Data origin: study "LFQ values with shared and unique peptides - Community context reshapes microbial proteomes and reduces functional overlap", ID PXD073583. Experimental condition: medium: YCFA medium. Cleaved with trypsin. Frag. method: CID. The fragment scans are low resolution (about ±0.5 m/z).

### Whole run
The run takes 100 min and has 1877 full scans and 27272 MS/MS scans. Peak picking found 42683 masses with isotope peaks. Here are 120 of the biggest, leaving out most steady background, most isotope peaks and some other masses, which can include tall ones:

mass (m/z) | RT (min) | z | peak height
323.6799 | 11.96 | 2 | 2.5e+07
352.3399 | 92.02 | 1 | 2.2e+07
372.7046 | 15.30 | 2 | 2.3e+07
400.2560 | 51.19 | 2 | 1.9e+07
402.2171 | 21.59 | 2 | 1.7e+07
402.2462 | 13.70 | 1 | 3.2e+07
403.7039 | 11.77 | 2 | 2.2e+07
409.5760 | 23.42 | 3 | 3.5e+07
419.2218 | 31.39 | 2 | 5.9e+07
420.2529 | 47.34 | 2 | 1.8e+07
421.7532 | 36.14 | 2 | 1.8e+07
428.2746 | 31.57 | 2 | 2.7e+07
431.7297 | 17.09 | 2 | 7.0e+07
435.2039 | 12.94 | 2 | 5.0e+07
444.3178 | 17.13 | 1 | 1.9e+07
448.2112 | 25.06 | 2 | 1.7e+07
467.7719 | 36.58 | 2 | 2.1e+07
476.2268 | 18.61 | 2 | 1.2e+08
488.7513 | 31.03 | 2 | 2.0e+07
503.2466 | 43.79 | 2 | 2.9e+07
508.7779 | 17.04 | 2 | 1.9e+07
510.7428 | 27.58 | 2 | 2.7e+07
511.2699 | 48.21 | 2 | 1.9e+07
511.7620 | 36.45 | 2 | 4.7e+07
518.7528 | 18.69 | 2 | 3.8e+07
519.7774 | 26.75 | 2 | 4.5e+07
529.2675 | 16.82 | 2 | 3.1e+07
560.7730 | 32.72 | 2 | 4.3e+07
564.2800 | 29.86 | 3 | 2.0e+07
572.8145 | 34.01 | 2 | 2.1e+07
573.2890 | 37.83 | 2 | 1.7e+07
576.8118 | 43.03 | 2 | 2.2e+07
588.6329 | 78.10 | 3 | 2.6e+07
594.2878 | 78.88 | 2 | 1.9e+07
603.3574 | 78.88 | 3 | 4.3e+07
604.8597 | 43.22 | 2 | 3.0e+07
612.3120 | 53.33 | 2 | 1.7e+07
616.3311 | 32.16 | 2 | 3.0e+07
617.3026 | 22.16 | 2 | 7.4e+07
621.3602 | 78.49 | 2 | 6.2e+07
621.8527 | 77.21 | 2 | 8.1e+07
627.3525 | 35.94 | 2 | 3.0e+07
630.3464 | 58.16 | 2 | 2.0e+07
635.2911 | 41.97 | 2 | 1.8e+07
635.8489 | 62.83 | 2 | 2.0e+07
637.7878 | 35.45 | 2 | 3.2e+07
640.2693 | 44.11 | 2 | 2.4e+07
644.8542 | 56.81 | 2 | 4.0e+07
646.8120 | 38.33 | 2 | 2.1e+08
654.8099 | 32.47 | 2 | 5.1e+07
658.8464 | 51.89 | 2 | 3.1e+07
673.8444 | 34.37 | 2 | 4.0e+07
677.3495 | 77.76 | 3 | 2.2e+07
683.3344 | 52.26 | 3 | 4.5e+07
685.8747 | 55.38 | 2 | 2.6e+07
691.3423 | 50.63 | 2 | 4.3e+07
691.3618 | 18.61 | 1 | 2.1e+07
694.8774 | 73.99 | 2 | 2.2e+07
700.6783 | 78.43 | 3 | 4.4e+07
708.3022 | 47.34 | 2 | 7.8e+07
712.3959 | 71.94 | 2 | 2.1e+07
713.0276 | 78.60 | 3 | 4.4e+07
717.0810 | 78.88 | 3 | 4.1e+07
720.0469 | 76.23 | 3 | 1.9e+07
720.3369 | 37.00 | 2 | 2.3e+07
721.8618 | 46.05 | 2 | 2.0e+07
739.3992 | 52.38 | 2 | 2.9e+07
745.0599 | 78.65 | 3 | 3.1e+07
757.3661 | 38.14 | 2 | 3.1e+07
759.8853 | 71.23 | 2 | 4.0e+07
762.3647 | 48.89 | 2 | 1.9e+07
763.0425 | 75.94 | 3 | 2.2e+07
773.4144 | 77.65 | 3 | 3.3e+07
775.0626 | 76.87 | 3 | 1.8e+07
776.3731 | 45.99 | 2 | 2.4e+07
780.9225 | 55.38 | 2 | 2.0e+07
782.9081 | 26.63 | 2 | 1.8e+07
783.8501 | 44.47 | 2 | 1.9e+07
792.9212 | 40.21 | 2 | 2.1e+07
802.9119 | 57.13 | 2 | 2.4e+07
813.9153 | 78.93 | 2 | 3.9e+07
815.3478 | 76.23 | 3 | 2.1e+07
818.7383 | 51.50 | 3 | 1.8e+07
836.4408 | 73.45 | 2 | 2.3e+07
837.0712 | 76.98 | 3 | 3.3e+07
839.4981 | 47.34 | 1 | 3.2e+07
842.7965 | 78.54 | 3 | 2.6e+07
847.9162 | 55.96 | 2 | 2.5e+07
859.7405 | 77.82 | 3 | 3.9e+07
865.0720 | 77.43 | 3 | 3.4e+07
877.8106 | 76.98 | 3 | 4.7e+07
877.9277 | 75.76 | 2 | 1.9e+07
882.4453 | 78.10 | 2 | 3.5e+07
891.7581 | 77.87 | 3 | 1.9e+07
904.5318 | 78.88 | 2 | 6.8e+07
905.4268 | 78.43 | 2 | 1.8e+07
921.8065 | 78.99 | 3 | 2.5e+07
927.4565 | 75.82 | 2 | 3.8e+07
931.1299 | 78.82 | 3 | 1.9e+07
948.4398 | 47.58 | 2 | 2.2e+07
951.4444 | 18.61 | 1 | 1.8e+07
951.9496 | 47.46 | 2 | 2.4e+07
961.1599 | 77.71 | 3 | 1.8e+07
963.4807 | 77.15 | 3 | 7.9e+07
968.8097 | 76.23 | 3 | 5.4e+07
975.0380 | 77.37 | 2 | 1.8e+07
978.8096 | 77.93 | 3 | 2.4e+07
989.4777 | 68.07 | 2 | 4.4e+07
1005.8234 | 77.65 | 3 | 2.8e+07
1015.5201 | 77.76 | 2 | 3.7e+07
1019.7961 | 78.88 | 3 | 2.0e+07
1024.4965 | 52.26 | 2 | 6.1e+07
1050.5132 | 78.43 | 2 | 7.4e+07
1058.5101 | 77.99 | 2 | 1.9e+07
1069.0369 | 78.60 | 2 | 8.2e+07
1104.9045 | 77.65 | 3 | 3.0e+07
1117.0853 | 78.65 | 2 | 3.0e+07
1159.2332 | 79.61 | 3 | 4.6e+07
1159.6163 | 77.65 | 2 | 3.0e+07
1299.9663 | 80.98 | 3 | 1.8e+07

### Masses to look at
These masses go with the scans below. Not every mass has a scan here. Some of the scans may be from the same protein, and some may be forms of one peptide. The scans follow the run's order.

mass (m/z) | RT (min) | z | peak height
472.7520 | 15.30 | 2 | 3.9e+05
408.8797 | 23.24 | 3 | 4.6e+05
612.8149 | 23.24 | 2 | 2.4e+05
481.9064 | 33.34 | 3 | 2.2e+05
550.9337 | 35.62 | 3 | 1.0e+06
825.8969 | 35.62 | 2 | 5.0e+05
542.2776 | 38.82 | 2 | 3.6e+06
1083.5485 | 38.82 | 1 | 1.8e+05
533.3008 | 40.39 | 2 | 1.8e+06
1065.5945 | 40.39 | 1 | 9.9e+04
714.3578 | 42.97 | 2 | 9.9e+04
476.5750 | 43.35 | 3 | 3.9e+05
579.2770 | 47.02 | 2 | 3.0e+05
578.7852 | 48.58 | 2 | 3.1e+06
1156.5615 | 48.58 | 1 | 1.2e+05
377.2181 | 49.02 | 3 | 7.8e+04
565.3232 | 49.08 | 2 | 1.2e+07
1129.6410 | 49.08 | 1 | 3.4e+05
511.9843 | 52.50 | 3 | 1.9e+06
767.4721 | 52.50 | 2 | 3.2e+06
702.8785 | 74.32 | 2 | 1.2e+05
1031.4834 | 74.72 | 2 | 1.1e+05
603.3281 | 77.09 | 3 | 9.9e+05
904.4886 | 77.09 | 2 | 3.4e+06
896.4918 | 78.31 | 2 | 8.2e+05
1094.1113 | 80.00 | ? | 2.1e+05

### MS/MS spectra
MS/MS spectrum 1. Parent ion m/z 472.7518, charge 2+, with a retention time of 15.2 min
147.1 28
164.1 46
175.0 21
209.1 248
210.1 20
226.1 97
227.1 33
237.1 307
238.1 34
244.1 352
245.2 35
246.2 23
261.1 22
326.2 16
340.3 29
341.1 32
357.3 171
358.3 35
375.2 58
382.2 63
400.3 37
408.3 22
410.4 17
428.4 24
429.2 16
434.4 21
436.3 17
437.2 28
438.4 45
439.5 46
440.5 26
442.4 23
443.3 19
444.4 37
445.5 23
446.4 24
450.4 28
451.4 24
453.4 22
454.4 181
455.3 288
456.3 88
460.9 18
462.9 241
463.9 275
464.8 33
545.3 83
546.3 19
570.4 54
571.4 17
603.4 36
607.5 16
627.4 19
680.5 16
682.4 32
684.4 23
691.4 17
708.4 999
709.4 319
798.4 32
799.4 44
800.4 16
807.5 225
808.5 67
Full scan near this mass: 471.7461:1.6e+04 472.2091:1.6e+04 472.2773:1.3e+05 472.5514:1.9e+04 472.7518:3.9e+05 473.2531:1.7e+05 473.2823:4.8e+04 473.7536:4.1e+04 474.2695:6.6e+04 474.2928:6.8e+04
Likeliest peptide: HVYAVGGNK
Conf.: confident
Source protein: Xylose transport system permease protein XylH (SAMN02745229_01100, A0A1M5WP62, Butyrivibrio fibrisolvens)
Assignments: y(7) 708.4, y(2)-17 244.1, y(7) M+1 709.4, b(2) 237.1, prec-18^2 463.9, a(2) 209.1, y(8) 807.5, y(6) 545.3, y(8) M+1 808.5, b(3)-18 382.2, y(4) 375.2, b(5) 570.4, b(3) 400.3, b(8) 798.4, y(1) 147.1, b(7) 684.4, y(2) 261.1, b(6) 627.4, y(6) M+1 546.3, b(5) M+1 571.4

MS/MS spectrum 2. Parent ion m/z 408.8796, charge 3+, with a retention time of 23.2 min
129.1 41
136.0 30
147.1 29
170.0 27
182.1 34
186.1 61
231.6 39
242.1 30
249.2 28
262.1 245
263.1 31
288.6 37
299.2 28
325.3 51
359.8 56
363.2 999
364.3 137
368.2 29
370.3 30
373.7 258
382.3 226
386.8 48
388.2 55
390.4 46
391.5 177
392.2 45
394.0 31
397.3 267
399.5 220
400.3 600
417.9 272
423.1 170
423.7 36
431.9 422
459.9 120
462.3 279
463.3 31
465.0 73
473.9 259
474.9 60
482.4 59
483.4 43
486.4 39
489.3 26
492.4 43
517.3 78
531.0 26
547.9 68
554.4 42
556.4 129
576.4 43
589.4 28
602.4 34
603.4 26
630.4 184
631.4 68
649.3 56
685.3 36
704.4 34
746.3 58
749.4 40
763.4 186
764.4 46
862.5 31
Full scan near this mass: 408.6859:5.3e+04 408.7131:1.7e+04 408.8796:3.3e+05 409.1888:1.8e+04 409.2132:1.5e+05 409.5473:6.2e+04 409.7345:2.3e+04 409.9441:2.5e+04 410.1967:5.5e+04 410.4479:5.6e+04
Likeliest peptide: IKEDYNVTSR
Conf.: confident
Source protein: Proline--tRNA ligase (proS, A0A1M5ZYE6, Butyrivibrio fibrisolvens)
Assignments: y(3) 363.2, b(7)^2 431.9, y(4) 462.3, y(2) 262.1, b(6)^2 382.3, b(6) 763.4, b(7)-18^2 or b(7)-17^2 423.1, y(3) M+1 364.3, y(9)^2 556.4, b(8)^2 482.4, b(5) 649.3, b(5)^2 325.3, b(6) M+1 764.4, y(8)^2 492.4, y(5) 576.4, b(4) 486.4, b(7) 862.5, y(4) M+1 463.3, y(6)^2 370.3, imm. Y 136.0, b(2) 242.1

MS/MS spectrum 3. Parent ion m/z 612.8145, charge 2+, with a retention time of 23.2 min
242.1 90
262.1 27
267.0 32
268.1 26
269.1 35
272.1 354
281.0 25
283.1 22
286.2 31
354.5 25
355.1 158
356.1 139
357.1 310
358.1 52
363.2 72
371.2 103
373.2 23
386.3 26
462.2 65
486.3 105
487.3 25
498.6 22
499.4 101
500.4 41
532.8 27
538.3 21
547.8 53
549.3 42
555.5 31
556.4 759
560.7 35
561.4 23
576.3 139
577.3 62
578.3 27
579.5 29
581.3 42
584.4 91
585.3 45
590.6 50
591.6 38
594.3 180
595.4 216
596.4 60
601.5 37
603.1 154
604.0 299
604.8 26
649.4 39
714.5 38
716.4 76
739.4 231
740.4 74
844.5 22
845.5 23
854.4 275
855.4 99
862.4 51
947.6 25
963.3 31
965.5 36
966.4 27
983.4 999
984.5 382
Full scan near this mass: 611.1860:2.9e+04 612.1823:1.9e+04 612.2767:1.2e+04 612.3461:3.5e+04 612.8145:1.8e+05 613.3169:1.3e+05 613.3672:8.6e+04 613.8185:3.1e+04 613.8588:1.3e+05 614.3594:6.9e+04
Same neutral mass as scan 2, in a different charge state and at about the same time. Recurring here: scan 2's b(2), b(4), b(5), b(7), y(2), y(3), y(5) and y(9)^2.
Likeliest peptide: IKEDYNVTSR
Conf.: confident
Source protein: Proline--tRNA ligase (proS, A0A1M5ZYE6, Butyrivibrio fibrisolvens)
Assignments: y(8) 983.4, y(9)^2 556.4, y(8) M+1 984.5, prec-18^2 604.0, y(7) 854.4, y(6) 739.4, y(5) 576.3, b(4) 486.3, b(3) 371.2, y(7) M+1 855.4, b(2) 242.1, y(6) M+1 740.4, y(3) 363.2, y(5) M+1 577.3, b(7) 862.4, b(5) 649.4, y(8)-18 965.5, y(2) 262.1, b(4) M+1 487.3, b(7)-17 845.5, b(7)-18 844.5

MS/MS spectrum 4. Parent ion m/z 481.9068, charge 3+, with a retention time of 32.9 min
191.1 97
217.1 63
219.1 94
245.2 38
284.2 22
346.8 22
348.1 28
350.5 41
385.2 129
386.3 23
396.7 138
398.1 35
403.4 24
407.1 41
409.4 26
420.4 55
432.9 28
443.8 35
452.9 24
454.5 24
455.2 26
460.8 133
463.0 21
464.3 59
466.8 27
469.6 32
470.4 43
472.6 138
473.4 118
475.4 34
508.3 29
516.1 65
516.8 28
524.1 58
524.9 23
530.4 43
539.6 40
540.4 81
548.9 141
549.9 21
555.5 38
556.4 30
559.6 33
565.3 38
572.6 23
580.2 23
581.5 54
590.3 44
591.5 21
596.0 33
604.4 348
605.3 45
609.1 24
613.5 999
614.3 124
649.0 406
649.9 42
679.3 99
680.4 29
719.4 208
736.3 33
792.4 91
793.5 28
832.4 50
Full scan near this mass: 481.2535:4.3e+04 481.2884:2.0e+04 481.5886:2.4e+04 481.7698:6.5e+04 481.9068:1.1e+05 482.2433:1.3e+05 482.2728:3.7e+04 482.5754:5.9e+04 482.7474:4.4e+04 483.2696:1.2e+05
Likeliest peptide: FAEQEM(+15.99)HGIPIR
Conf.: confident
Source protein: Proline--tRNA ligase (proS, A0A1M5ZYE6, Butyrivibrio fibrisolvens)
Assignments: y(10)^2 613.5, y(11)^2 649.0, y(10)-18^2 604.4, y(9)^2 548.9, y(3) 385.2, a(2) 191.1, b(2) 219.1, b(3) 348.1, y(3) M+1 386.3

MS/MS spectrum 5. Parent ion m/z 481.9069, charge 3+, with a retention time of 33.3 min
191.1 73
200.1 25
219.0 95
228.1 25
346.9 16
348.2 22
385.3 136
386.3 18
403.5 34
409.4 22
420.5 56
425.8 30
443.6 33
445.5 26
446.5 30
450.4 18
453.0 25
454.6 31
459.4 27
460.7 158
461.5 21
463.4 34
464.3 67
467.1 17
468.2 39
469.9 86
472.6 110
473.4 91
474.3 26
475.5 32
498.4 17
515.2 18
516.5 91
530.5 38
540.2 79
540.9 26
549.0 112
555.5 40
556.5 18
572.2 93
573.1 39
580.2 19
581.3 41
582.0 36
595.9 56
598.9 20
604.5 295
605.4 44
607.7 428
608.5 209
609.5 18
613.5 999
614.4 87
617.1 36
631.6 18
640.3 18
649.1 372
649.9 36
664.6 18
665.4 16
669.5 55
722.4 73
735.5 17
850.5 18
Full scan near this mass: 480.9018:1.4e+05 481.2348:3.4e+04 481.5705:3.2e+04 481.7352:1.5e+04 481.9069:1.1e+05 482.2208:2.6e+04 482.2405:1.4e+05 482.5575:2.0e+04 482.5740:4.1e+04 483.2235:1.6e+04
The same precursor as scan 4 and at about the same time. Recurring here: that scan's b(2), b(3), y(3), y(9)^2, y(10)^2 and y(11)^2.
Likeliest peptide: FAEQEM(+15.99)HGIPIR
Conf.: confident
Source protein: Proline--tRNA ligase (proS, A0A1M5ZYE6, Butyrivibrio fibrisolvens)
Assignments: y(10)^2 613.5, y(11)^2 649.1, y(10)-18^2 604.5, y(3) 385.3, y(9)^2 549.0, b(2) 219.0, a(2) 191.1, y(7)^2 420.5, y(5) 555.5, b(9)^2 530.5, b(3) 348.2, y(5) M+1 556.5, y(3) M+1 386.3

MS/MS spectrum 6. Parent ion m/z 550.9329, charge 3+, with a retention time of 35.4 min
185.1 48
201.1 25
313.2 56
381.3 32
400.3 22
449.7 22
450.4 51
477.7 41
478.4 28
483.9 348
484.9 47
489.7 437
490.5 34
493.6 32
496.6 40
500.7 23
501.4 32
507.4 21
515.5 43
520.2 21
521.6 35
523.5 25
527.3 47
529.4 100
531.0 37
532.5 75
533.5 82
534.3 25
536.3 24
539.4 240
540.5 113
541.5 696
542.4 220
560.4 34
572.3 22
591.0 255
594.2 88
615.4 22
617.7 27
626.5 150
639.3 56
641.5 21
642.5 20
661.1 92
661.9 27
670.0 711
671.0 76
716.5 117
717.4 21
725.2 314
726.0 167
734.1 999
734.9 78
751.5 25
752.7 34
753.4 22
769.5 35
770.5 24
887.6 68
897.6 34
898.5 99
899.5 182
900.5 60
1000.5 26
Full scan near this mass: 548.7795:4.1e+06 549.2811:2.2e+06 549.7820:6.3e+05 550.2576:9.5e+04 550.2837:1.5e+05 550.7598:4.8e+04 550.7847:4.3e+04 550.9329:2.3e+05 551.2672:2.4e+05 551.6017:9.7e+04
Likeliest peptide: ALQSATSHNFGDGFAK
Conf.: confident
Source protein: Proline--tRNA ligase (proS, A0A1M5ZYE6, Butyrivibrio fibrisolvens)
Assignments: y(14)^2 734.1, y(13)^2 670.0, y(14)^3 489.7, y(11)^2 591.0, y(12)^2 626.5, b(10)^2 529.4, y(13)-18^2 or y(13)-17^2 661.1, y(6) 594.2, b(3) 313.2, b(2) 185.1, b(12)^2 615.4, b(4) 400.3, b(6) 572.3

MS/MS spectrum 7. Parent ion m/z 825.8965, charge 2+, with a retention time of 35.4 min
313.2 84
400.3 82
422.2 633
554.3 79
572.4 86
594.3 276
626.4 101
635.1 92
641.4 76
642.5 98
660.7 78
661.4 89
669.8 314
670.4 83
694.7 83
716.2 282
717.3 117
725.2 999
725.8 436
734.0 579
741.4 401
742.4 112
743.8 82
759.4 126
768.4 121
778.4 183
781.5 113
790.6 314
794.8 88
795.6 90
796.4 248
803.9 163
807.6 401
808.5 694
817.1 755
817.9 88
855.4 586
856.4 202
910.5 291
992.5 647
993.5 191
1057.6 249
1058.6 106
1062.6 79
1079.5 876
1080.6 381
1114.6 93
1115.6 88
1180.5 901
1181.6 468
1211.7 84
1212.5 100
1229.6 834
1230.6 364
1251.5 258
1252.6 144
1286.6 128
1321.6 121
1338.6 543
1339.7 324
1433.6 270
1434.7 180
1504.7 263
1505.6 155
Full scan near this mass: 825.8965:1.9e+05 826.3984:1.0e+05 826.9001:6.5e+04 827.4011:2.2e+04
The same neutral mass as scan 6, at another charge and at about the same time. The peaks in common include scan 6's b(3), b(4), b(6), y(6), y(12)^2, y(13)^2 and y(14)^2.
Likeliest peptide: ALQSATSHNFGDGFAK
Conf.: confident
Source protein: Proline--tRNA ligase (proS, A0A1M5ZYE6, Butyrivibrio fibrisolvens)
Assignments: y(11) 1180.5, y(10) 1079.5, b(12) 1229.6, prec-18^2 817.1, y(9) 992.5, y(4) 422.2, y(8) 855.4, y(14)^2 734.0, y(13) 1338.6, y(11) M+1 1181.6, y(7) 741.4, y(10) M+1 1080.6, b(12) M+1 1230.6, y(13) M+1 1339.7, y(13)^2 669.8, y(15)^2 790.6, b(9) 910.5, y(6) 594.3, b(14) 1433.6, b(15) 1504.7, y(12) 1251.5, b(10) 1057.6, b(8) 796.4, y(8) M+1 856.4, y(9) M+1 993.5, b(8)-18 778.4, b(14) M+1 1434.7, b(15) M+1 1505.6, y(12) M+1 1252.6, b(13) 1286.6, y(13)-17 1321.6, a(8) 768.4, y(7) M+1 742.4, b(10) M+1 1058.6, y(12)^2 626.4, b(12)-17 1212.5, b(11) 1114.6, b(6) 572.4, b(3) 313.2, b(4) 400.3, b(6)-18 554.3, y(10)-17 1062.6, y(13)-18^2 660.7, b(7)-18 641.4

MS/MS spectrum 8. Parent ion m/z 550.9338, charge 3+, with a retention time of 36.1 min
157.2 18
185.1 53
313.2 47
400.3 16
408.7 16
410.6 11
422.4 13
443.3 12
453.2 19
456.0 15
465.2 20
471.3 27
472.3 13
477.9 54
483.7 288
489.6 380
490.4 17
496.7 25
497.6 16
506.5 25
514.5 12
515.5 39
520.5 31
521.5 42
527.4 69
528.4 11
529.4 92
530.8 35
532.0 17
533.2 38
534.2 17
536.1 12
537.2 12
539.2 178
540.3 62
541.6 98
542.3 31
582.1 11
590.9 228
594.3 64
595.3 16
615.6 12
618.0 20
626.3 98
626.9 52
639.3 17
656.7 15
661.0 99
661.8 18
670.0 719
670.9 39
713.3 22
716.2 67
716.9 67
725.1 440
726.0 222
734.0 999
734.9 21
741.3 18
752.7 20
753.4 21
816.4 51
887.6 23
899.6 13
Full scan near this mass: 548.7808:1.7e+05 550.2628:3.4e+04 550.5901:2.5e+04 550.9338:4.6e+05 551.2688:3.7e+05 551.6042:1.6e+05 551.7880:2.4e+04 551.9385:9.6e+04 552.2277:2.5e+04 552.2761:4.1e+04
Same neutral mass as scan 7, in a different charge state. Recurring here: that scan's b(3), y(6), y(12)^2, y(13)^2 and y(14)^2.
Likeliest peptide: ALQSATSHNFGDGFAK
Conf.: confident
Source protein: Proline--tRNA ligase (proS, A0A1M5ZYE6, Butyrivibrio fibrisolvens)
Assignments: y(14)^2 734.0, y(13)^2 670.0, y(14)-18^2 725.1, y(14)^3 489.6, y(14)-18^3 483.7, y(11)^2 590.9, y(13)-18^2 661.0, y(12)^2 626.3, b(10)^2 529.4, y(6) 594.3, b(2) 185.1, b(3) 313.2, b(5) 471.3, y(9)^2 496.7, y(6) M+1 595.3

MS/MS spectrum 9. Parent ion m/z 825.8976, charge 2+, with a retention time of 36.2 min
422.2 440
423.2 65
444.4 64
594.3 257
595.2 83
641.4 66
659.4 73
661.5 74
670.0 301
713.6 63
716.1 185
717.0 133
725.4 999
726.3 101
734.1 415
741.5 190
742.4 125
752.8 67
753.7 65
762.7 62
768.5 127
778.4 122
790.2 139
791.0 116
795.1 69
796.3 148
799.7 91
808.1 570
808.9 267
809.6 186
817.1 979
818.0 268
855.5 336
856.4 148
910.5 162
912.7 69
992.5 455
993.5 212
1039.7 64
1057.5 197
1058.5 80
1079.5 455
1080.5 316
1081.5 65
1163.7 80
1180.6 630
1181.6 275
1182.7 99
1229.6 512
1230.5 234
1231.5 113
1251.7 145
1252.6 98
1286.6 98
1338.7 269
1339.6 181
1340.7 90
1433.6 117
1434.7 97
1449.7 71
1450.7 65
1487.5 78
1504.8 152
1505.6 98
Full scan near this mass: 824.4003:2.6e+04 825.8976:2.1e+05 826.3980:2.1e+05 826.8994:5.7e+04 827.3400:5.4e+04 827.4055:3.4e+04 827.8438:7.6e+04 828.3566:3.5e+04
The same neutral mass as scan 8, in a different charge state and at about the same time. Recurring here: scan 8's y(6), y(13)^2 and y(14)^2.
Likeliest peptide: ALQSATSHNFGDGFAK
Conf.: confident
Source protein: Proline--tRNA ligase (proS, A0A1M5ZYE6, Butyrivibrio fibrisolvens)
Assignments: prec-18^2 817.1, y(11) 1180.6, b(12) 1229.6, y(10) 1079.5, y(9) 992.5, y(4) 422.2, y(14)^2 734.1, y(8) 855.5, y(10) M+1 1080.5, y(13)^2 670.0, y(11) M+1 1181.6, y(13) 1338.7, y(6) 594.3, b(12) M+1 1230.5, y(9) M+1 993.5, b(10) 1057.5, y(7) 741.5, y(13) M+1 1339.6, b(9) 910.5, b(15) 1504.8, y(8) M+1 856.4, b(8) 796.3, y(12) 1251.7, b(8)-18 778.4, b(14) 1433.6, b(15) M+1 1505.6, y(12) M+1 1252.6, b(13) 1286.6, b(14) M+1 1434.7, y(6) M+1 595.2, b(10) M+1 1058.5, y(11)-17 1163.7, b(7) 659.4, y(14)-17 1449.7, b(15)^2 752.8, b(7)-18 641.4, y(4) M+1 423.2, y(14)-17 M+1 1450.7

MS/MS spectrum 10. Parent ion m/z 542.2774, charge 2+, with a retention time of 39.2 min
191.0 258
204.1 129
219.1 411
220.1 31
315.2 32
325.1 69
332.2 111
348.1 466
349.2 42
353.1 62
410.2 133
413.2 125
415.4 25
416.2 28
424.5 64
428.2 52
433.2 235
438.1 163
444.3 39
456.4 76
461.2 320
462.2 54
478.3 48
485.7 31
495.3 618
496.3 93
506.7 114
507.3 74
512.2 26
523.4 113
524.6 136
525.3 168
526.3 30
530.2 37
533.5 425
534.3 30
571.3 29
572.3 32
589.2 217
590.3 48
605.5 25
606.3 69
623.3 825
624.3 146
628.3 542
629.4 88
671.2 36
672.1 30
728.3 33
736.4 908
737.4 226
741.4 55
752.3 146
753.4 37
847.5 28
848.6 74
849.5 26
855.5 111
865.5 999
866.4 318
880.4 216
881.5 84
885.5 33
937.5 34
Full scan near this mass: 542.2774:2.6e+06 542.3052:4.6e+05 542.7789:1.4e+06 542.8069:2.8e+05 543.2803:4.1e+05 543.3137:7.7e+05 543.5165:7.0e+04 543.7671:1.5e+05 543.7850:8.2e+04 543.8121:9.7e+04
Likeliest peptide: AFEIQYQGK
Conf.: confident
Source protein: Proline--tRNA ligase (proS, A0A1M5ZYE6, Butyrivibrio fibrisolvens)
Assignments: y(7) 865.5, y(6) 736.4, y(5) 623.3, y(4) 495.3, b(3) 348.1, prec-18^2 533.5, b(2) 219.1, b(4) 461.2, y(7) M+1 866.4, a(2) 191.0, y(7)^2 or a(4) 433.2, y(6) M+1 737.4, b(5) 589.2, b(7) 880.4, y(5) M+1 624.3, b(6) 752.3, y(2) 204.1, y(8)^2 506.7, y(3) 332.2, y(4) M+1 496.3, b(7) M+1 881.5, y(5)-17 606.3, b(4) M+1 462.2, b(5) M+1 590.3, b(6) M+1 753.4, b(8) 937.5, y(3)-17 315.2, b(5)-17 572.3, b(5)-18 571.3

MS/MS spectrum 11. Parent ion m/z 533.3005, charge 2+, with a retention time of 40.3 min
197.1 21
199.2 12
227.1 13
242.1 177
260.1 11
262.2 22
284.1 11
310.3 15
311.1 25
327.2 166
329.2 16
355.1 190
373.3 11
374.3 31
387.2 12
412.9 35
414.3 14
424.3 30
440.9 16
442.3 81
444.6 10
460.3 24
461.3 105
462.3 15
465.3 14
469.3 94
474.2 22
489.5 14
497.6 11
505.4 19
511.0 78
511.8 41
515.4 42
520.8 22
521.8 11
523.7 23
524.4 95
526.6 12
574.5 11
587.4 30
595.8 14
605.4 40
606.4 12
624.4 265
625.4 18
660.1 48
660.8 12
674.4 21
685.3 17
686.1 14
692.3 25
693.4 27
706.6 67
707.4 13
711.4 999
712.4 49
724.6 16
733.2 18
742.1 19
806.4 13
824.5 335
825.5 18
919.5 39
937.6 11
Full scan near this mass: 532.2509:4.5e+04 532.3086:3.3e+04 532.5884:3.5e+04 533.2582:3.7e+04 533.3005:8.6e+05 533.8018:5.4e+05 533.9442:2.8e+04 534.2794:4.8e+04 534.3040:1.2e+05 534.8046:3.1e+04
Likeliest peptide: AGLISYSNIK
Conf.: confident
Source protein: Proline--tRNA ligase (proS, A0A1M5ZYE6, Butyrivibrio fibrisolvens)
Assignments: y(6) 711.4, y(7) 824.5, y(5) 624.4, b(4) 355.1, b(3) 242.1, a(4) 327.2, y(4) 461.3, prec-18^2 524.4, y(8)^2 469.3, b(5) 442.3, y(6) M+1 712.4, b(6) 605.4, y(7)^2 412.9, y(3) 374.3, b(6)-18 587.4, b(5)-18 424.3, y(6)-18 693.4, b(7) 692.3, b(7)-18 674.4, y(5) M+1 625.4, y(7) M+1 825.5, y(4) M+1 462.3

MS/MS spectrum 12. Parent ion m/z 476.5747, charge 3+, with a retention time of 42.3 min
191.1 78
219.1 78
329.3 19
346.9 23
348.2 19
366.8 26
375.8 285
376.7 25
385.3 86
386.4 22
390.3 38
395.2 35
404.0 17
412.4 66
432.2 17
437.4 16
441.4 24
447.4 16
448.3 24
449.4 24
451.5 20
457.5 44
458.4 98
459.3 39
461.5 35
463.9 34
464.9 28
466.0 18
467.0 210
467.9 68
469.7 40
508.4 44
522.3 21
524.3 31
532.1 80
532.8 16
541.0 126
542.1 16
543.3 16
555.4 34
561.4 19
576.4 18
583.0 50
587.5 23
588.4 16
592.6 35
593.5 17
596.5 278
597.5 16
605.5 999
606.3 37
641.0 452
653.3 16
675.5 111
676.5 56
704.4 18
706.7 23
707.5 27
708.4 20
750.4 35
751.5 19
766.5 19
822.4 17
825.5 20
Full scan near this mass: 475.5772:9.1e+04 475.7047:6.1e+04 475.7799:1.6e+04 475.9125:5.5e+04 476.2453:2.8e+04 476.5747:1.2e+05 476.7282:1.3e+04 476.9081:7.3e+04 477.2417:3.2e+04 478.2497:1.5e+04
Relative to scan 4, this peptide measures about 16.00 Da lighter. Recurring here: that scan's b(2) and y(3). Shifted by that mass, divided by the ion's charge: scan 4's y(9)^2 to 541.0, y(10)^2 to 605.5, y(11)^2 to 641.0.
Likeliest peptide: FAEQEMHGIPIR
Conf.: confident
Source protein: Proline--tRNA ligase (proS, A0A1M5ZYE6, Butyrivibrio fibrisolvens)
Assignments: y(10)^2 605.5, y(11)^2 641.0, y(10)-18^2 596.5, y(9)^2 541.0, y(6)-17 675.5, b(4)-18 458.4, y(3) 385.3, y(9)-18^2 or y(9)-17^2 532.1, b(2) 219.1, a(2) 191.1, y(7)^2 412.4, y(6)-17 M+1 676.5, y(5) 555.4, y(6)^2 346.9, y(3) M+1 386.4, b(9)^2 522.3

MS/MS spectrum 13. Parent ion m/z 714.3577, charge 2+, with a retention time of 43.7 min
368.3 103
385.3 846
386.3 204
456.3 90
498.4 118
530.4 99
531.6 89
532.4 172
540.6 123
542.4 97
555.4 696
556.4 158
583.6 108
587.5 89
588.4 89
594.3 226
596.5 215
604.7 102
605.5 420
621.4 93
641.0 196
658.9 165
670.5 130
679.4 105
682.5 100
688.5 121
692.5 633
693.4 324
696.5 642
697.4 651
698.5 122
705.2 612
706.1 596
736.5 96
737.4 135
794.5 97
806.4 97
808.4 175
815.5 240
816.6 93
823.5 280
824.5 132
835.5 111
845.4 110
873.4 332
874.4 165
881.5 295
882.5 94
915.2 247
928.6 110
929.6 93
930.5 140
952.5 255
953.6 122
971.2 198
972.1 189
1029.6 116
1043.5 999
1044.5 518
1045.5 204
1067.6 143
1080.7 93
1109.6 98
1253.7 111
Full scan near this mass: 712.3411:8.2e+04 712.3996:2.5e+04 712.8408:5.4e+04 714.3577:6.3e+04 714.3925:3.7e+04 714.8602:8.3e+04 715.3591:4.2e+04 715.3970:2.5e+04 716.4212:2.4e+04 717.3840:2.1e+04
Same neutral mass as scan 12, in a different charge state. Shared peaks include that scan's y(3), y(5) and y(11)^2.
Likeliest peptide: FAEQEMHGIPIR
Conf.: confident
Source protein: Proline--tRNA ligase (proS, A0A1M5ZYE6, Butyrivibrio fibrisolvens)
Assignments: b(9) 1043.5, y(3) 385.3, y(5) 555.4, y(6) 692.5, prec-18^2 705.2, b(9) M+1 1044.5, y(10)^2 or b(5) 605.5, b(7) 873.4, y(6) M+1 693.4, y(7) 823.5, y(8) 952.5, y(3) M+1 386.3, y(11)^2 641.0, b(7) M+1 874.4, y(5) M+1 556.4, b(8) 930.5, y(7) M+1 824.5, y(8) M+1 953.6, y(4) 498.4, b(11) 1253.7, a(7) 845.4, y(3)-17 368.3, y(7)-17 806.4, y(9) 1080.7

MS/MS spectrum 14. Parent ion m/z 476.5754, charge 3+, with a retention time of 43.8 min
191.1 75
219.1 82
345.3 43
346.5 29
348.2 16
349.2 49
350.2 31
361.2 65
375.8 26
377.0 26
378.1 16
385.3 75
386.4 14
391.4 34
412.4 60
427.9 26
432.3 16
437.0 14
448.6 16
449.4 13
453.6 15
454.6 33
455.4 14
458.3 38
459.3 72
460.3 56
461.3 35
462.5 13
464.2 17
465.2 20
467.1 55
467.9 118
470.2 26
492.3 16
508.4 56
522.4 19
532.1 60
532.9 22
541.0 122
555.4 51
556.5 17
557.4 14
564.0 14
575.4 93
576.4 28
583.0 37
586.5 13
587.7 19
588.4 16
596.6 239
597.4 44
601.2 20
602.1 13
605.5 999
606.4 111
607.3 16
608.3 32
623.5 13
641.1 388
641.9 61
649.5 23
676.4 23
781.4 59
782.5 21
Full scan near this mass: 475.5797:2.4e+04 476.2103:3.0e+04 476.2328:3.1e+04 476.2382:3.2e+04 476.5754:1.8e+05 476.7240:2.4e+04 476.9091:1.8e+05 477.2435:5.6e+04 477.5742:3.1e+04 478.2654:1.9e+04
The same precursor as scan 12, but 2 min later. Shared peaks include that scan's b(2), y(3), y(5), y(7)^2, y(9)^2, y(10)^2 and y(11)^2.
Likeliest peptide: FAEQEMHGIPIR
Conf.: confident
Source protein: Proline--tRNA ligase (proS, A0A1M5ZYE6, Butyrivibrio fibrisolvens)
Assignments: y(10)^2 605.5, y(11)^2 641.1, y(10)-18^2 596.6, y(9)^2 541.0, y(8)-18^2 467.9, b(2) 219.1, y(3) 385.3, a(2) 191.1, b(4)-17 459.3, y(7)^2 412.4, y(5) 555.4, b(4)-18 458.3, y(5) M+1 556.5, y(3) M+1 386.4

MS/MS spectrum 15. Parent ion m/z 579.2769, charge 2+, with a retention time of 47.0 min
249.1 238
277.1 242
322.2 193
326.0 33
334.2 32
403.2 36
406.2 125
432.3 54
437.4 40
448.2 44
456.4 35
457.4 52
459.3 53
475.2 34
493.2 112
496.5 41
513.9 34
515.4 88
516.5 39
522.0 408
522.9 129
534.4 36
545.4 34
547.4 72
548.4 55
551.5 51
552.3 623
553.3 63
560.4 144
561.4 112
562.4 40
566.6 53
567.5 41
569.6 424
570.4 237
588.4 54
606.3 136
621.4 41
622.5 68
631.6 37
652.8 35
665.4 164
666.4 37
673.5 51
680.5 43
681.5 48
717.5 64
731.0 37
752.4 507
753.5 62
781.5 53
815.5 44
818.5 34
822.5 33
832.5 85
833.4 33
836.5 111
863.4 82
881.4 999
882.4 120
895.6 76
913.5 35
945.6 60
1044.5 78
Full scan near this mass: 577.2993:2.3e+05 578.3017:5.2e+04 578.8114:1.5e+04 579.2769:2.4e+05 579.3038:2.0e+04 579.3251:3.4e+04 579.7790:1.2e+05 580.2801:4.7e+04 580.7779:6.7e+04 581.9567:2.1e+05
Likeliest peptide: IYESLN(+0.98)DFR
Conf.: confident
Source protein: Proline--tRNA ligase (proS, A0A1M5ZYE6, Butyrivibrio fibrisolvens)
Assignments: y(7) 881.4, y(4) 552.3, y(6) 752.4, b(2) 277.1, a(2) 249.1, y(2) 322.2, y(5) 665.4, b(5) 606.3, b(3) 406.2, y(7) M+1 882.4, b(4) 493.2, b(7) 836.5, y(7)-18 863.4, y(8) 1044.5, y(4) M+1 553.3, y(6) M+1 753.5, b(5)-18 588.4, y(3) 437.4, y(5) M+1 666.4, b(7)-18 818.5, b(4)-18 475.2

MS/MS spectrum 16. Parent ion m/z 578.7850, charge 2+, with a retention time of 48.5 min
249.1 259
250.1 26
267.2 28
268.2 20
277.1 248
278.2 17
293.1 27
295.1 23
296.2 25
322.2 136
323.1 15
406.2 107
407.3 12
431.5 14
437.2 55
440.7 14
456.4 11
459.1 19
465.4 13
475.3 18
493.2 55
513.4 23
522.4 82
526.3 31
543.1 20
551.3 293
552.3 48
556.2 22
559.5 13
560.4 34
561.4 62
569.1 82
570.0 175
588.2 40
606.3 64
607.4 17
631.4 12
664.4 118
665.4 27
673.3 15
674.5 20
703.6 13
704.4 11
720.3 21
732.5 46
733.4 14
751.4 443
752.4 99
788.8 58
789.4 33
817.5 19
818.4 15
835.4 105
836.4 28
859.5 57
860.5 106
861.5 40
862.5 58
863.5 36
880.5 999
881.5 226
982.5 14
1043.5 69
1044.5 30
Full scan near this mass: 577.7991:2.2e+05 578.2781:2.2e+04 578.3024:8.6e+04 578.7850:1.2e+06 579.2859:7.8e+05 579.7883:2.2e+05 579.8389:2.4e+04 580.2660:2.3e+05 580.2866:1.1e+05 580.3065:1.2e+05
Compared with scan 15, the neutral mass is about 0.98 Da lighter. Shared peaks include that scan's b(2), b(3), b(4), b(5), y(2) and y(3).
Likeliest peptide: IYESLNDFR
Conf.: confident
Source protein: Proline--tRNA ligase (proS, A0A1M5ZYE6, Butyrivibrio fibrisolvens)
Assignments: y(7) 880.5, y(6) 751.4, y(4) 551.3, a(2) 249.1, b(2) 277.1, y(7) M+1 881.5, prec-18^2 570.0, y(2) 322.2, y(5) 664.4, b(3) 406.2, b(7) 835.4, y(6) M+1 752.4, y(8)^2 522.4, y(8) 1043.5, b(5) 606.3, y(7)-18 862.5, b(4) 493.2, y(3) 437.2, y(4) M+1 552.3, b(5)-18 588.2, y(7)-18 M+1 863.5, y(8) M+1 1044.5, b(7) M+1 836.4, y(5) M+1 665.4, b(6) 720.3, b(5) M+1 607.4, b(3) M+1 407.3

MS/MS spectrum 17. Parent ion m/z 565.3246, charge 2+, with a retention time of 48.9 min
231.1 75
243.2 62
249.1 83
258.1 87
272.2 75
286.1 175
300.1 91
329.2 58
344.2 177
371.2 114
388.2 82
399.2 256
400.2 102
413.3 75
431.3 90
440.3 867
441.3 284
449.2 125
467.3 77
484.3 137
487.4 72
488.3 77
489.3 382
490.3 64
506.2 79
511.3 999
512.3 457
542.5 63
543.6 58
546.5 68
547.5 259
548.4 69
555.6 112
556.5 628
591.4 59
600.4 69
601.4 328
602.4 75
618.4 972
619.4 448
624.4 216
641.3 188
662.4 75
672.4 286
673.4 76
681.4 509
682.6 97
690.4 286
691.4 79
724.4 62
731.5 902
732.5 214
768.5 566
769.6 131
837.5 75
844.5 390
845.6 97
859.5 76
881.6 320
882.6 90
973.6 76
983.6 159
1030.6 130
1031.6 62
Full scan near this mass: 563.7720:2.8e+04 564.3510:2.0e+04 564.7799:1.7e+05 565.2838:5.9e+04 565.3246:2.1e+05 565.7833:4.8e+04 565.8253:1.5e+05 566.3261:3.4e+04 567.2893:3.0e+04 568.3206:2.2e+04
Likeliest peptide: VGELLETIQK
Conf.: confident
Source protein: Proline--tRNA ligase (proS, A0A1M5ZYE6, Butyrivibrio fibrisolvens)
Assignments: y(5) 618.4, y(6) 731.5, prec-18^2 556.5, y(5) M+1 619.4, y(7) 844.5, y(4) 489.3, y(5)-17 601.4, b(4) 399.2, y(6) M+1 732.5, b(6) 641.3, b(3) 286.1, b(9) 983.6, a(5) 484.3, y(9) 1030.6, a(4) or y(3)-17 371.2, y(7) M+1 845.6, a(3) or y(2)-17 258.1, y(3) 388.2, y(8) 973.6, y(5)-17 M+1 602.4, b(8)-18 837.5, y(8)^2 487.4, y(5)-18 600.4, y(4) M+1 490.3, y(9) M+1 1031.6, b(7)-18 724.4

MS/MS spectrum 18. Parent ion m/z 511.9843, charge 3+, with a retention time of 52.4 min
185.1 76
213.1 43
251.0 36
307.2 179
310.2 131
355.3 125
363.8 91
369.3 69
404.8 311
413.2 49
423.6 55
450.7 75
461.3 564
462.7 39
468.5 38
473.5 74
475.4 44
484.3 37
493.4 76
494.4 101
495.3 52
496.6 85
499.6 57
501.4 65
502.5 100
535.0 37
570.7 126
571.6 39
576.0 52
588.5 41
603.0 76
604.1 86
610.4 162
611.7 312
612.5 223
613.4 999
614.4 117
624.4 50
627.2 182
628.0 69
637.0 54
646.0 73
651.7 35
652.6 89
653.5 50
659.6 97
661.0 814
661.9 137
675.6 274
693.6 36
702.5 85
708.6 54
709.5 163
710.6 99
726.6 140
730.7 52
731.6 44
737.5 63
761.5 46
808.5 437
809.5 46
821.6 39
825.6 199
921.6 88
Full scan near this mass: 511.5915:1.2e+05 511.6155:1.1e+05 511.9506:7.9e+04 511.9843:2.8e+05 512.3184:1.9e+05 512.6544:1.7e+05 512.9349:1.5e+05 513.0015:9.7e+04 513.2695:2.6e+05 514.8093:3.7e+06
Likeliest peptide: IAPTQVVVIPIQQK
Conf.: confident
Source protein: Proline--tRNA ligase (proS, A0A1M5ZYE6, Butyrivibrio fibrisolvens)
Assignments: y(5) 613.4, b(9)^2 461.3, b(8) 808.5, b(8)^2 404.8, y(12)^2 675.6, y(7) 825.6, y(11)^2 627.2, y(5)^2 307.2, b(7) 709.5, b(6) 610.4, y(6) 726.6, b(7)^2 or a(4) 355.3, y(5) M+1 614.4, b(5)-17 494.4, y(6)^2 363.8, b(9) 921.6, b(5)-18 493.4, b(2) 185.1, y(7)^2 413.2, b(8) M+1 809.5

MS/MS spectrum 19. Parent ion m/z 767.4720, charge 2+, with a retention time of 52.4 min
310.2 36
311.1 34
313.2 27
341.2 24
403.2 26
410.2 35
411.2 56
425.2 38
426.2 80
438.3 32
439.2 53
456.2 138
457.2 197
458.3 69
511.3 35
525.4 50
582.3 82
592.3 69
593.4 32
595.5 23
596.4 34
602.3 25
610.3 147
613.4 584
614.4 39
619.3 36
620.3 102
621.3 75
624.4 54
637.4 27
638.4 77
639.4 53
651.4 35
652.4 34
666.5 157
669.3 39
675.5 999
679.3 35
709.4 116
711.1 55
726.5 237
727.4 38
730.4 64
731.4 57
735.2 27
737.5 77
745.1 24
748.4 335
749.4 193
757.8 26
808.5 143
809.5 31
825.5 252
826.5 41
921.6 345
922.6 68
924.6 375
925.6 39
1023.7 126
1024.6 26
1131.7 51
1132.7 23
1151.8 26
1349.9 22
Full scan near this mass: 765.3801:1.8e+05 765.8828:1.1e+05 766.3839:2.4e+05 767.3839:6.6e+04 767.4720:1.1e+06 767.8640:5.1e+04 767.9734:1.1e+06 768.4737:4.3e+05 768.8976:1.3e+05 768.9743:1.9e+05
The same neutral mass as scan 18, at another charge and at about the same time. Recurring here: scan 18's b(6), b(7), b(8), b(9), y(5), y(6), y(7) and y(12)^2.
Likeliest peptide: IAPTQVVVIPIQQK
Conf.: confident
Source protein: Proline--tRNA ligase (proS, A0A1M5ZYE6, Butyrivibrio fibrisolvens)
Assignments: y(12)^2 675.5, y(5) 613.4, y(8) 924.6, b(9) 921.6, y(7) 825.5, y(6) 726.5, y(12)-18^2 666.5, b(6) 610.3, b(8) 808.5, y(9) 1023.7, b(7) 709.4, a(6) 582.3, b(6)-18 592.3, b(9) M+1 922.6, y(13)^2 711.1, b(11) 1131.7, y(7) M+1 826.5, y(5) M+1 614.4, y(8) M+1 925.6, y(6) M+1 727.4, b(5) 511.3, y(5)-17 596.4, b(8) M+1 809.5, y(3) 403.2, y(10) 1151.8, y(9) M+1 1024.6, b(11) M+1 1132.7, y(12) 1349.9

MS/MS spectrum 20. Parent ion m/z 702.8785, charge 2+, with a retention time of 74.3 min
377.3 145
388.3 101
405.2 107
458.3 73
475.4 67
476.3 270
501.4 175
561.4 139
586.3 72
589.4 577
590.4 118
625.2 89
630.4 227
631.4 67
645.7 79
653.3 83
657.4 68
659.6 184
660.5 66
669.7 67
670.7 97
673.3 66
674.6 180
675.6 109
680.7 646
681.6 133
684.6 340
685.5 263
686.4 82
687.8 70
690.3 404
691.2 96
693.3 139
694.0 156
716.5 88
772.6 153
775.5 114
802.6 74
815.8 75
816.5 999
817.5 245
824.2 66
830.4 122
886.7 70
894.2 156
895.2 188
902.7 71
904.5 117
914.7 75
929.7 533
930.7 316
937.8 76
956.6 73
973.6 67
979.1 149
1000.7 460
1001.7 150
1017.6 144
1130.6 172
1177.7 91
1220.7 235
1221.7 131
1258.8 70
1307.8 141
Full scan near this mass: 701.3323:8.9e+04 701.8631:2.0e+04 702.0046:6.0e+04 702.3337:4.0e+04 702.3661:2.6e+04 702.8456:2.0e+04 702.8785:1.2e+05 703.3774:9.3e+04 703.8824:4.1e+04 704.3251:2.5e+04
Likeliest peptide: PSGYAIWELIQK
Conf.: confident
Source protein: Proline--tRNA ligase (proS, A0A1M5ZYE6, Butyrivibrio fibrisolvens)
Assignments: y(6) 816.5, b(6) 589.4, y(7) 929.7, y(8) 1000.7, y(7) M+1 930.7, b(5) 476.3, y(6) M+1 817.5, y(10) 1220.7, y(5) 630.4, y(4) 501.4, b(10) 1130.6, prec-18^2 694.0, y(8) M+1 1001.7, a(4) 377.3, b(9) 1017.6, y(11) 1307.8, y(10) M+1 1221.7, b(6) M+1 590.4, b(8) 904.5, b(7) 775.5, b(4) 405.2, y(3) 388.3, b(5)-18 458.3, b(11) 1258.8, y(5) M+1 631.4

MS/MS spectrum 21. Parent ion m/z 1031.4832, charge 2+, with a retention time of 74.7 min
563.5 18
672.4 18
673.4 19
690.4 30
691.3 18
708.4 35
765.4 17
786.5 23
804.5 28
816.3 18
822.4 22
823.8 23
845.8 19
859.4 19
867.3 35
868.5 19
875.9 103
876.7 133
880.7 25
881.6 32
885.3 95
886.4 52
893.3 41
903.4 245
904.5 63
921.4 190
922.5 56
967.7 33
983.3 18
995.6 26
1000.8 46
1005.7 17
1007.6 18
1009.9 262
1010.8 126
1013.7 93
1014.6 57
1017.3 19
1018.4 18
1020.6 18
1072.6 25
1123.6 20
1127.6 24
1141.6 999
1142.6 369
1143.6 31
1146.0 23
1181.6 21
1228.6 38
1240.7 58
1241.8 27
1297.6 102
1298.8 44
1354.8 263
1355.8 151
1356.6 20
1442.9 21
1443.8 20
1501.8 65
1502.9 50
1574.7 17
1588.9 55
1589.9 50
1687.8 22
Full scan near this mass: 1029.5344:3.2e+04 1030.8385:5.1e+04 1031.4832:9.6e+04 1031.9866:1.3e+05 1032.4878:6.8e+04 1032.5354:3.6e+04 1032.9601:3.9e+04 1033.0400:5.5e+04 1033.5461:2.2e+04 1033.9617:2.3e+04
Likeliest peptide: DEGATSFGGVPYTYEILDK
Conf.: confident
Source protein: Acyl-CoA synthetase (AMP-forming)/AMP-acid ligase II (SAMN02745229_01836, A0A1M5Z070, Butyrivibrio fibrisolvens)
Assignments: y(9) 1141.6, y(9) M+1 1142.6, y(12) 1354.8, b(10)-18 903.4, b(10) 921.4, y(12) M+1 1355.8, y(11) 1297.6, y(13) 1501.8, b(10)-18 M+1 904.5, y(10) 1240.7, b(10) M+1 922.5, y(14) 1588.9, y(14) M+1 1589.9, y(13) M+1 1502.9, y(11) M+1 1298.8, b(7) 708.4, y(7) 881.6, b(7)-18 690.4, b(9)-18 804.5, y(10) M+1 1241.8, b(9) 822.4, b(16) 1687.8, b(12) 1181.6, b(8) 765.4, b(15) 1574.7

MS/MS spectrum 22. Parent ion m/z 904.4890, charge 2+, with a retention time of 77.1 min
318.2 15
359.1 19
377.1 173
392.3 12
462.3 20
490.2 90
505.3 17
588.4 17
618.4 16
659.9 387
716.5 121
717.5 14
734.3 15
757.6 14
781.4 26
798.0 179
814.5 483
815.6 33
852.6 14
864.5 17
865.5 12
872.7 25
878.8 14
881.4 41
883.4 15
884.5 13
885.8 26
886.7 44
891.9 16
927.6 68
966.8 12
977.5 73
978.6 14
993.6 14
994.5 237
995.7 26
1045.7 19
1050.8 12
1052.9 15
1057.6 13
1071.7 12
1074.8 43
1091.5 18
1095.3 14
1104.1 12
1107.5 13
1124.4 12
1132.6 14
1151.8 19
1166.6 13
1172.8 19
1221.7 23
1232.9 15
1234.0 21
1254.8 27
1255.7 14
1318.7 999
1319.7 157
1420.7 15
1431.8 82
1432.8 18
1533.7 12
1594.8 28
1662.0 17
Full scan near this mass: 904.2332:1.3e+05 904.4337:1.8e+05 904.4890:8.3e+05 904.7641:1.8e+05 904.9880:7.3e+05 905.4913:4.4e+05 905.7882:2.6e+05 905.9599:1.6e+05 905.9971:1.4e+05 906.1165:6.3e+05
Likeliest peptide: NVYLPM(+15.99)FIPESLLQK
Conf.: confident
Source protein: Proline--tRNA ligase (proS, A0A1M5ZYE6, Butyrivibrio fibrisolvens)
Assignments: y(11) 1318.7, y(7) 814.5, y(11)^2 659.9, b(8) 994.5, y(13)^2 798.0, b(3) 377.1, y(11) M+1 1319.7, y(12)^2 716.5, b(4) 490.2, y(12) 1431.8, b(8)-17 977.5, y(8) 927.6, y(9) 1074.8, b(7) 881.4, y(7) M+1 815.6, y(13) 1594.8, b(8) M+1 995.7, y(10) 1221.7, b(9) 1091.5, y(12) M+1 1432.8, b(8)-17 M+1 978.6

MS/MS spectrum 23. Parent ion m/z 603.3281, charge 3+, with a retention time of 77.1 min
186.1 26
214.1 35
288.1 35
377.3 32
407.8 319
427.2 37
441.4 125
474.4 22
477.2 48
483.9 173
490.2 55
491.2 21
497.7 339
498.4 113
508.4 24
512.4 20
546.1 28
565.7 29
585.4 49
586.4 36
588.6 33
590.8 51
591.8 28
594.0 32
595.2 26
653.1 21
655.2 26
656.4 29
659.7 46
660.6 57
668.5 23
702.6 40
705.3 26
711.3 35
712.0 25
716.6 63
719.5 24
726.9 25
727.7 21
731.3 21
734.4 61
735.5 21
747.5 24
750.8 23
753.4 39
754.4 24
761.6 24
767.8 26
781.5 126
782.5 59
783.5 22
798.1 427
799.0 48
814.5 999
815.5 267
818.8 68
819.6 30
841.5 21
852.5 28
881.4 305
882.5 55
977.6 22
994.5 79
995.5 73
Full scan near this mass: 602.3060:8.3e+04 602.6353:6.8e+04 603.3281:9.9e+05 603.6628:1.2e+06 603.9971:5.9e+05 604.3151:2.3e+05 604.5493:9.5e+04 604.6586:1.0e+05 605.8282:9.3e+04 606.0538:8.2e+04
The same neutral mass as scan 22, in a different charge state and at about the same time. The peaks in common include scan 22's b(3), b(4), b(7), b(8), y(7) and y(13)^2.
Likeliest peptide: NVYLPM(+15.99)FIPESLLQK
Conf.: confident
Source protein: Proline--tRNA ligase (proS, A0A1M5ZYE6, Butyrivibrio fibrisolvens)
Assignments: y(7) 814.5, y(13)^2 798.1, b(8)^2 497.7, y(7)^2 407.8, b(7) 881.4, y(7) M+1 815.5, b(7)^2 441.4, b(8) 994.5, b(6) 734.4, b(4) 490.2, b(7) M+1 882.5, b(2) 214.1, b(3) 377.3, b(4) M+1 491.2, b(6) M+1 735.5

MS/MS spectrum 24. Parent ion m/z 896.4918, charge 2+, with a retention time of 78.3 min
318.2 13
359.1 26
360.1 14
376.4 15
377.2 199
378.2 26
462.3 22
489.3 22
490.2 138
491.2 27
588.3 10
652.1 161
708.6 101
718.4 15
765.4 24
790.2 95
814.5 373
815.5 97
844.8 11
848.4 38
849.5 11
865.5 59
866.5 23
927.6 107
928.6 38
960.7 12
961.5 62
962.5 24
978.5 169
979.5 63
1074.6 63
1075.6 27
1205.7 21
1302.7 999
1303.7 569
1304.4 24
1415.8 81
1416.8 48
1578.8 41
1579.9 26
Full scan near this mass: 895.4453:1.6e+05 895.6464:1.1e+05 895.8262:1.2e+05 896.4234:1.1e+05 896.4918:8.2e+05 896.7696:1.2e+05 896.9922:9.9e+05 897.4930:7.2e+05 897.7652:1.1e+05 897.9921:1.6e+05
Relative to scan 23, this peptide measures about 15.99 Da lighter. The peaks in common include that scan's b(3), b(4) and y(7). Moved by the same mass, divided by the ion's charge: that scan's b(6) to 718.4, b(7) to 865.5, b(8) to 978.5, y(13)^2 to 790.2.
Likeliest peptide: NVYLPMFIPESLLQK
Conf.: confident
Source protein: Proline--tRNA ligase (proS, A0A1M5ZYE6, Butyrivibrio fibrisolvens)
Assignments: y(11) 1302.7, y(11) M+1 1303.7, y(7) 814.5, b(3) 377.2, b(8) 978.5, y(11)^2 652.1, b(4) 490.2, y(8) 927.6, y(12)^2 708.6, y(7) M+1 815.5, y(13)^2 790.2, y(12) 1415.8, y(9) 1074.6, b(8) M+1 979.5, b(8)-17 961.5, b(7) 865.5, y(12) M+1 1416.8, y(13) 1578.8, y(8) M+1 928.6, b(7)-17 848.4, b(4) M+1 491.2, y(13) M+1 1579.9, b(3) M+1 378.2, b(3)-18 359.1, b(8)-17 M+1 962.5, b(7) M+1 866.5, a(4) 462.3, y(10) 1205.7, b(6) 718.4, b(7)-17 M+1 849.5, y(5) 588.3

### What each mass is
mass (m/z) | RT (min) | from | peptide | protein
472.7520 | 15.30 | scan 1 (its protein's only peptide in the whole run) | HVYAVGGNK | Xylose transport system permease protein XylH (A0A1M5WP62) (rests on one peptide)
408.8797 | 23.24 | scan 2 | IKEDYNVTSR | proS
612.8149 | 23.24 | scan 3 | IKEDYNVTSR | proS
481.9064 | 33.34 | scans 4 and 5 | FAEQEM(+15.99)HGIPIR | proS
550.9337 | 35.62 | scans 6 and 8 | ALQSATSHNFGDGFAK | proS
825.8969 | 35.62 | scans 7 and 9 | ALQSATSHNFGDGFAK | proS
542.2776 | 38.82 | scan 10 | AFEIQYQGK | proS
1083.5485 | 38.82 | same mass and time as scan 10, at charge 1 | AFEIQYQGK | proS
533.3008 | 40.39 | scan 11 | AGLISYSNIK | proS
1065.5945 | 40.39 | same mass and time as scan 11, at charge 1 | AGLISYSNIK | proS
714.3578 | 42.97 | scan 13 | FAEQEMHGIPIR | proS
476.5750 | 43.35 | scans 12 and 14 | FAEQEMHGIPIR | proS
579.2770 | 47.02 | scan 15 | IYESLN(+0.98)DFR | proS
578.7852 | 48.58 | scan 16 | IYESLNDFR | proS
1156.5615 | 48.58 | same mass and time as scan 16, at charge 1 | IYESLNDFR | proS
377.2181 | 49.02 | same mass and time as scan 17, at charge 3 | VGELLETIQK | proS
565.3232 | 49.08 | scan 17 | VGELLETIQK | proS
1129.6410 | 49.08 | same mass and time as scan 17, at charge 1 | VGELLETIQK | proS
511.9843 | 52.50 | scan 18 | IAPTQVVVIPIQQK | proS
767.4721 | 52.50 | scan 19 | IAPTQVVVIPIQQK | proS
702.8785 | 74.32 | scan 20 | PSGYAIWELIQK | proS
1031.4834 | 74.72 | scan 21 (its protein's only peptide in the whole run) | DEGATSFGGVPYTYEILDK | Acyl-CoA synthetase (AMP-forming)/AMP-acid ligase II (A0A1M5Z070) (rests on one peptide)
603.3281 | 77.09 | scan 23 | NVYLPM(+15.99)FIPESLLQK | proS
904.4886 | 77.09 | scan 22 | NVYLPM(+15.99)FIPESLLQK | proS
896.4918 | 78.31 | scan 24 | NVYLPMFIPESLLQK | proS
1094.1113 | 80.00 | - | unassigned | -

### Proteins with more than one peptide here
- Scans 2, 3, 4, 5, 6, 7, 8, 9, 10, 11, 12, 13, 14, 15, 16, 17, 18, 19, 20, 22, 23 and 24: 10 peptides of Proline--tRNA ligase (proS, A0A1M5ZYE6, Butyrivibrio fibrisolvens). These scans cover residues 30-39, 46-57, 70-84, 228-252, 290-303, 314-322, 336-347, 382-391 and 439-448 of its 478 residues.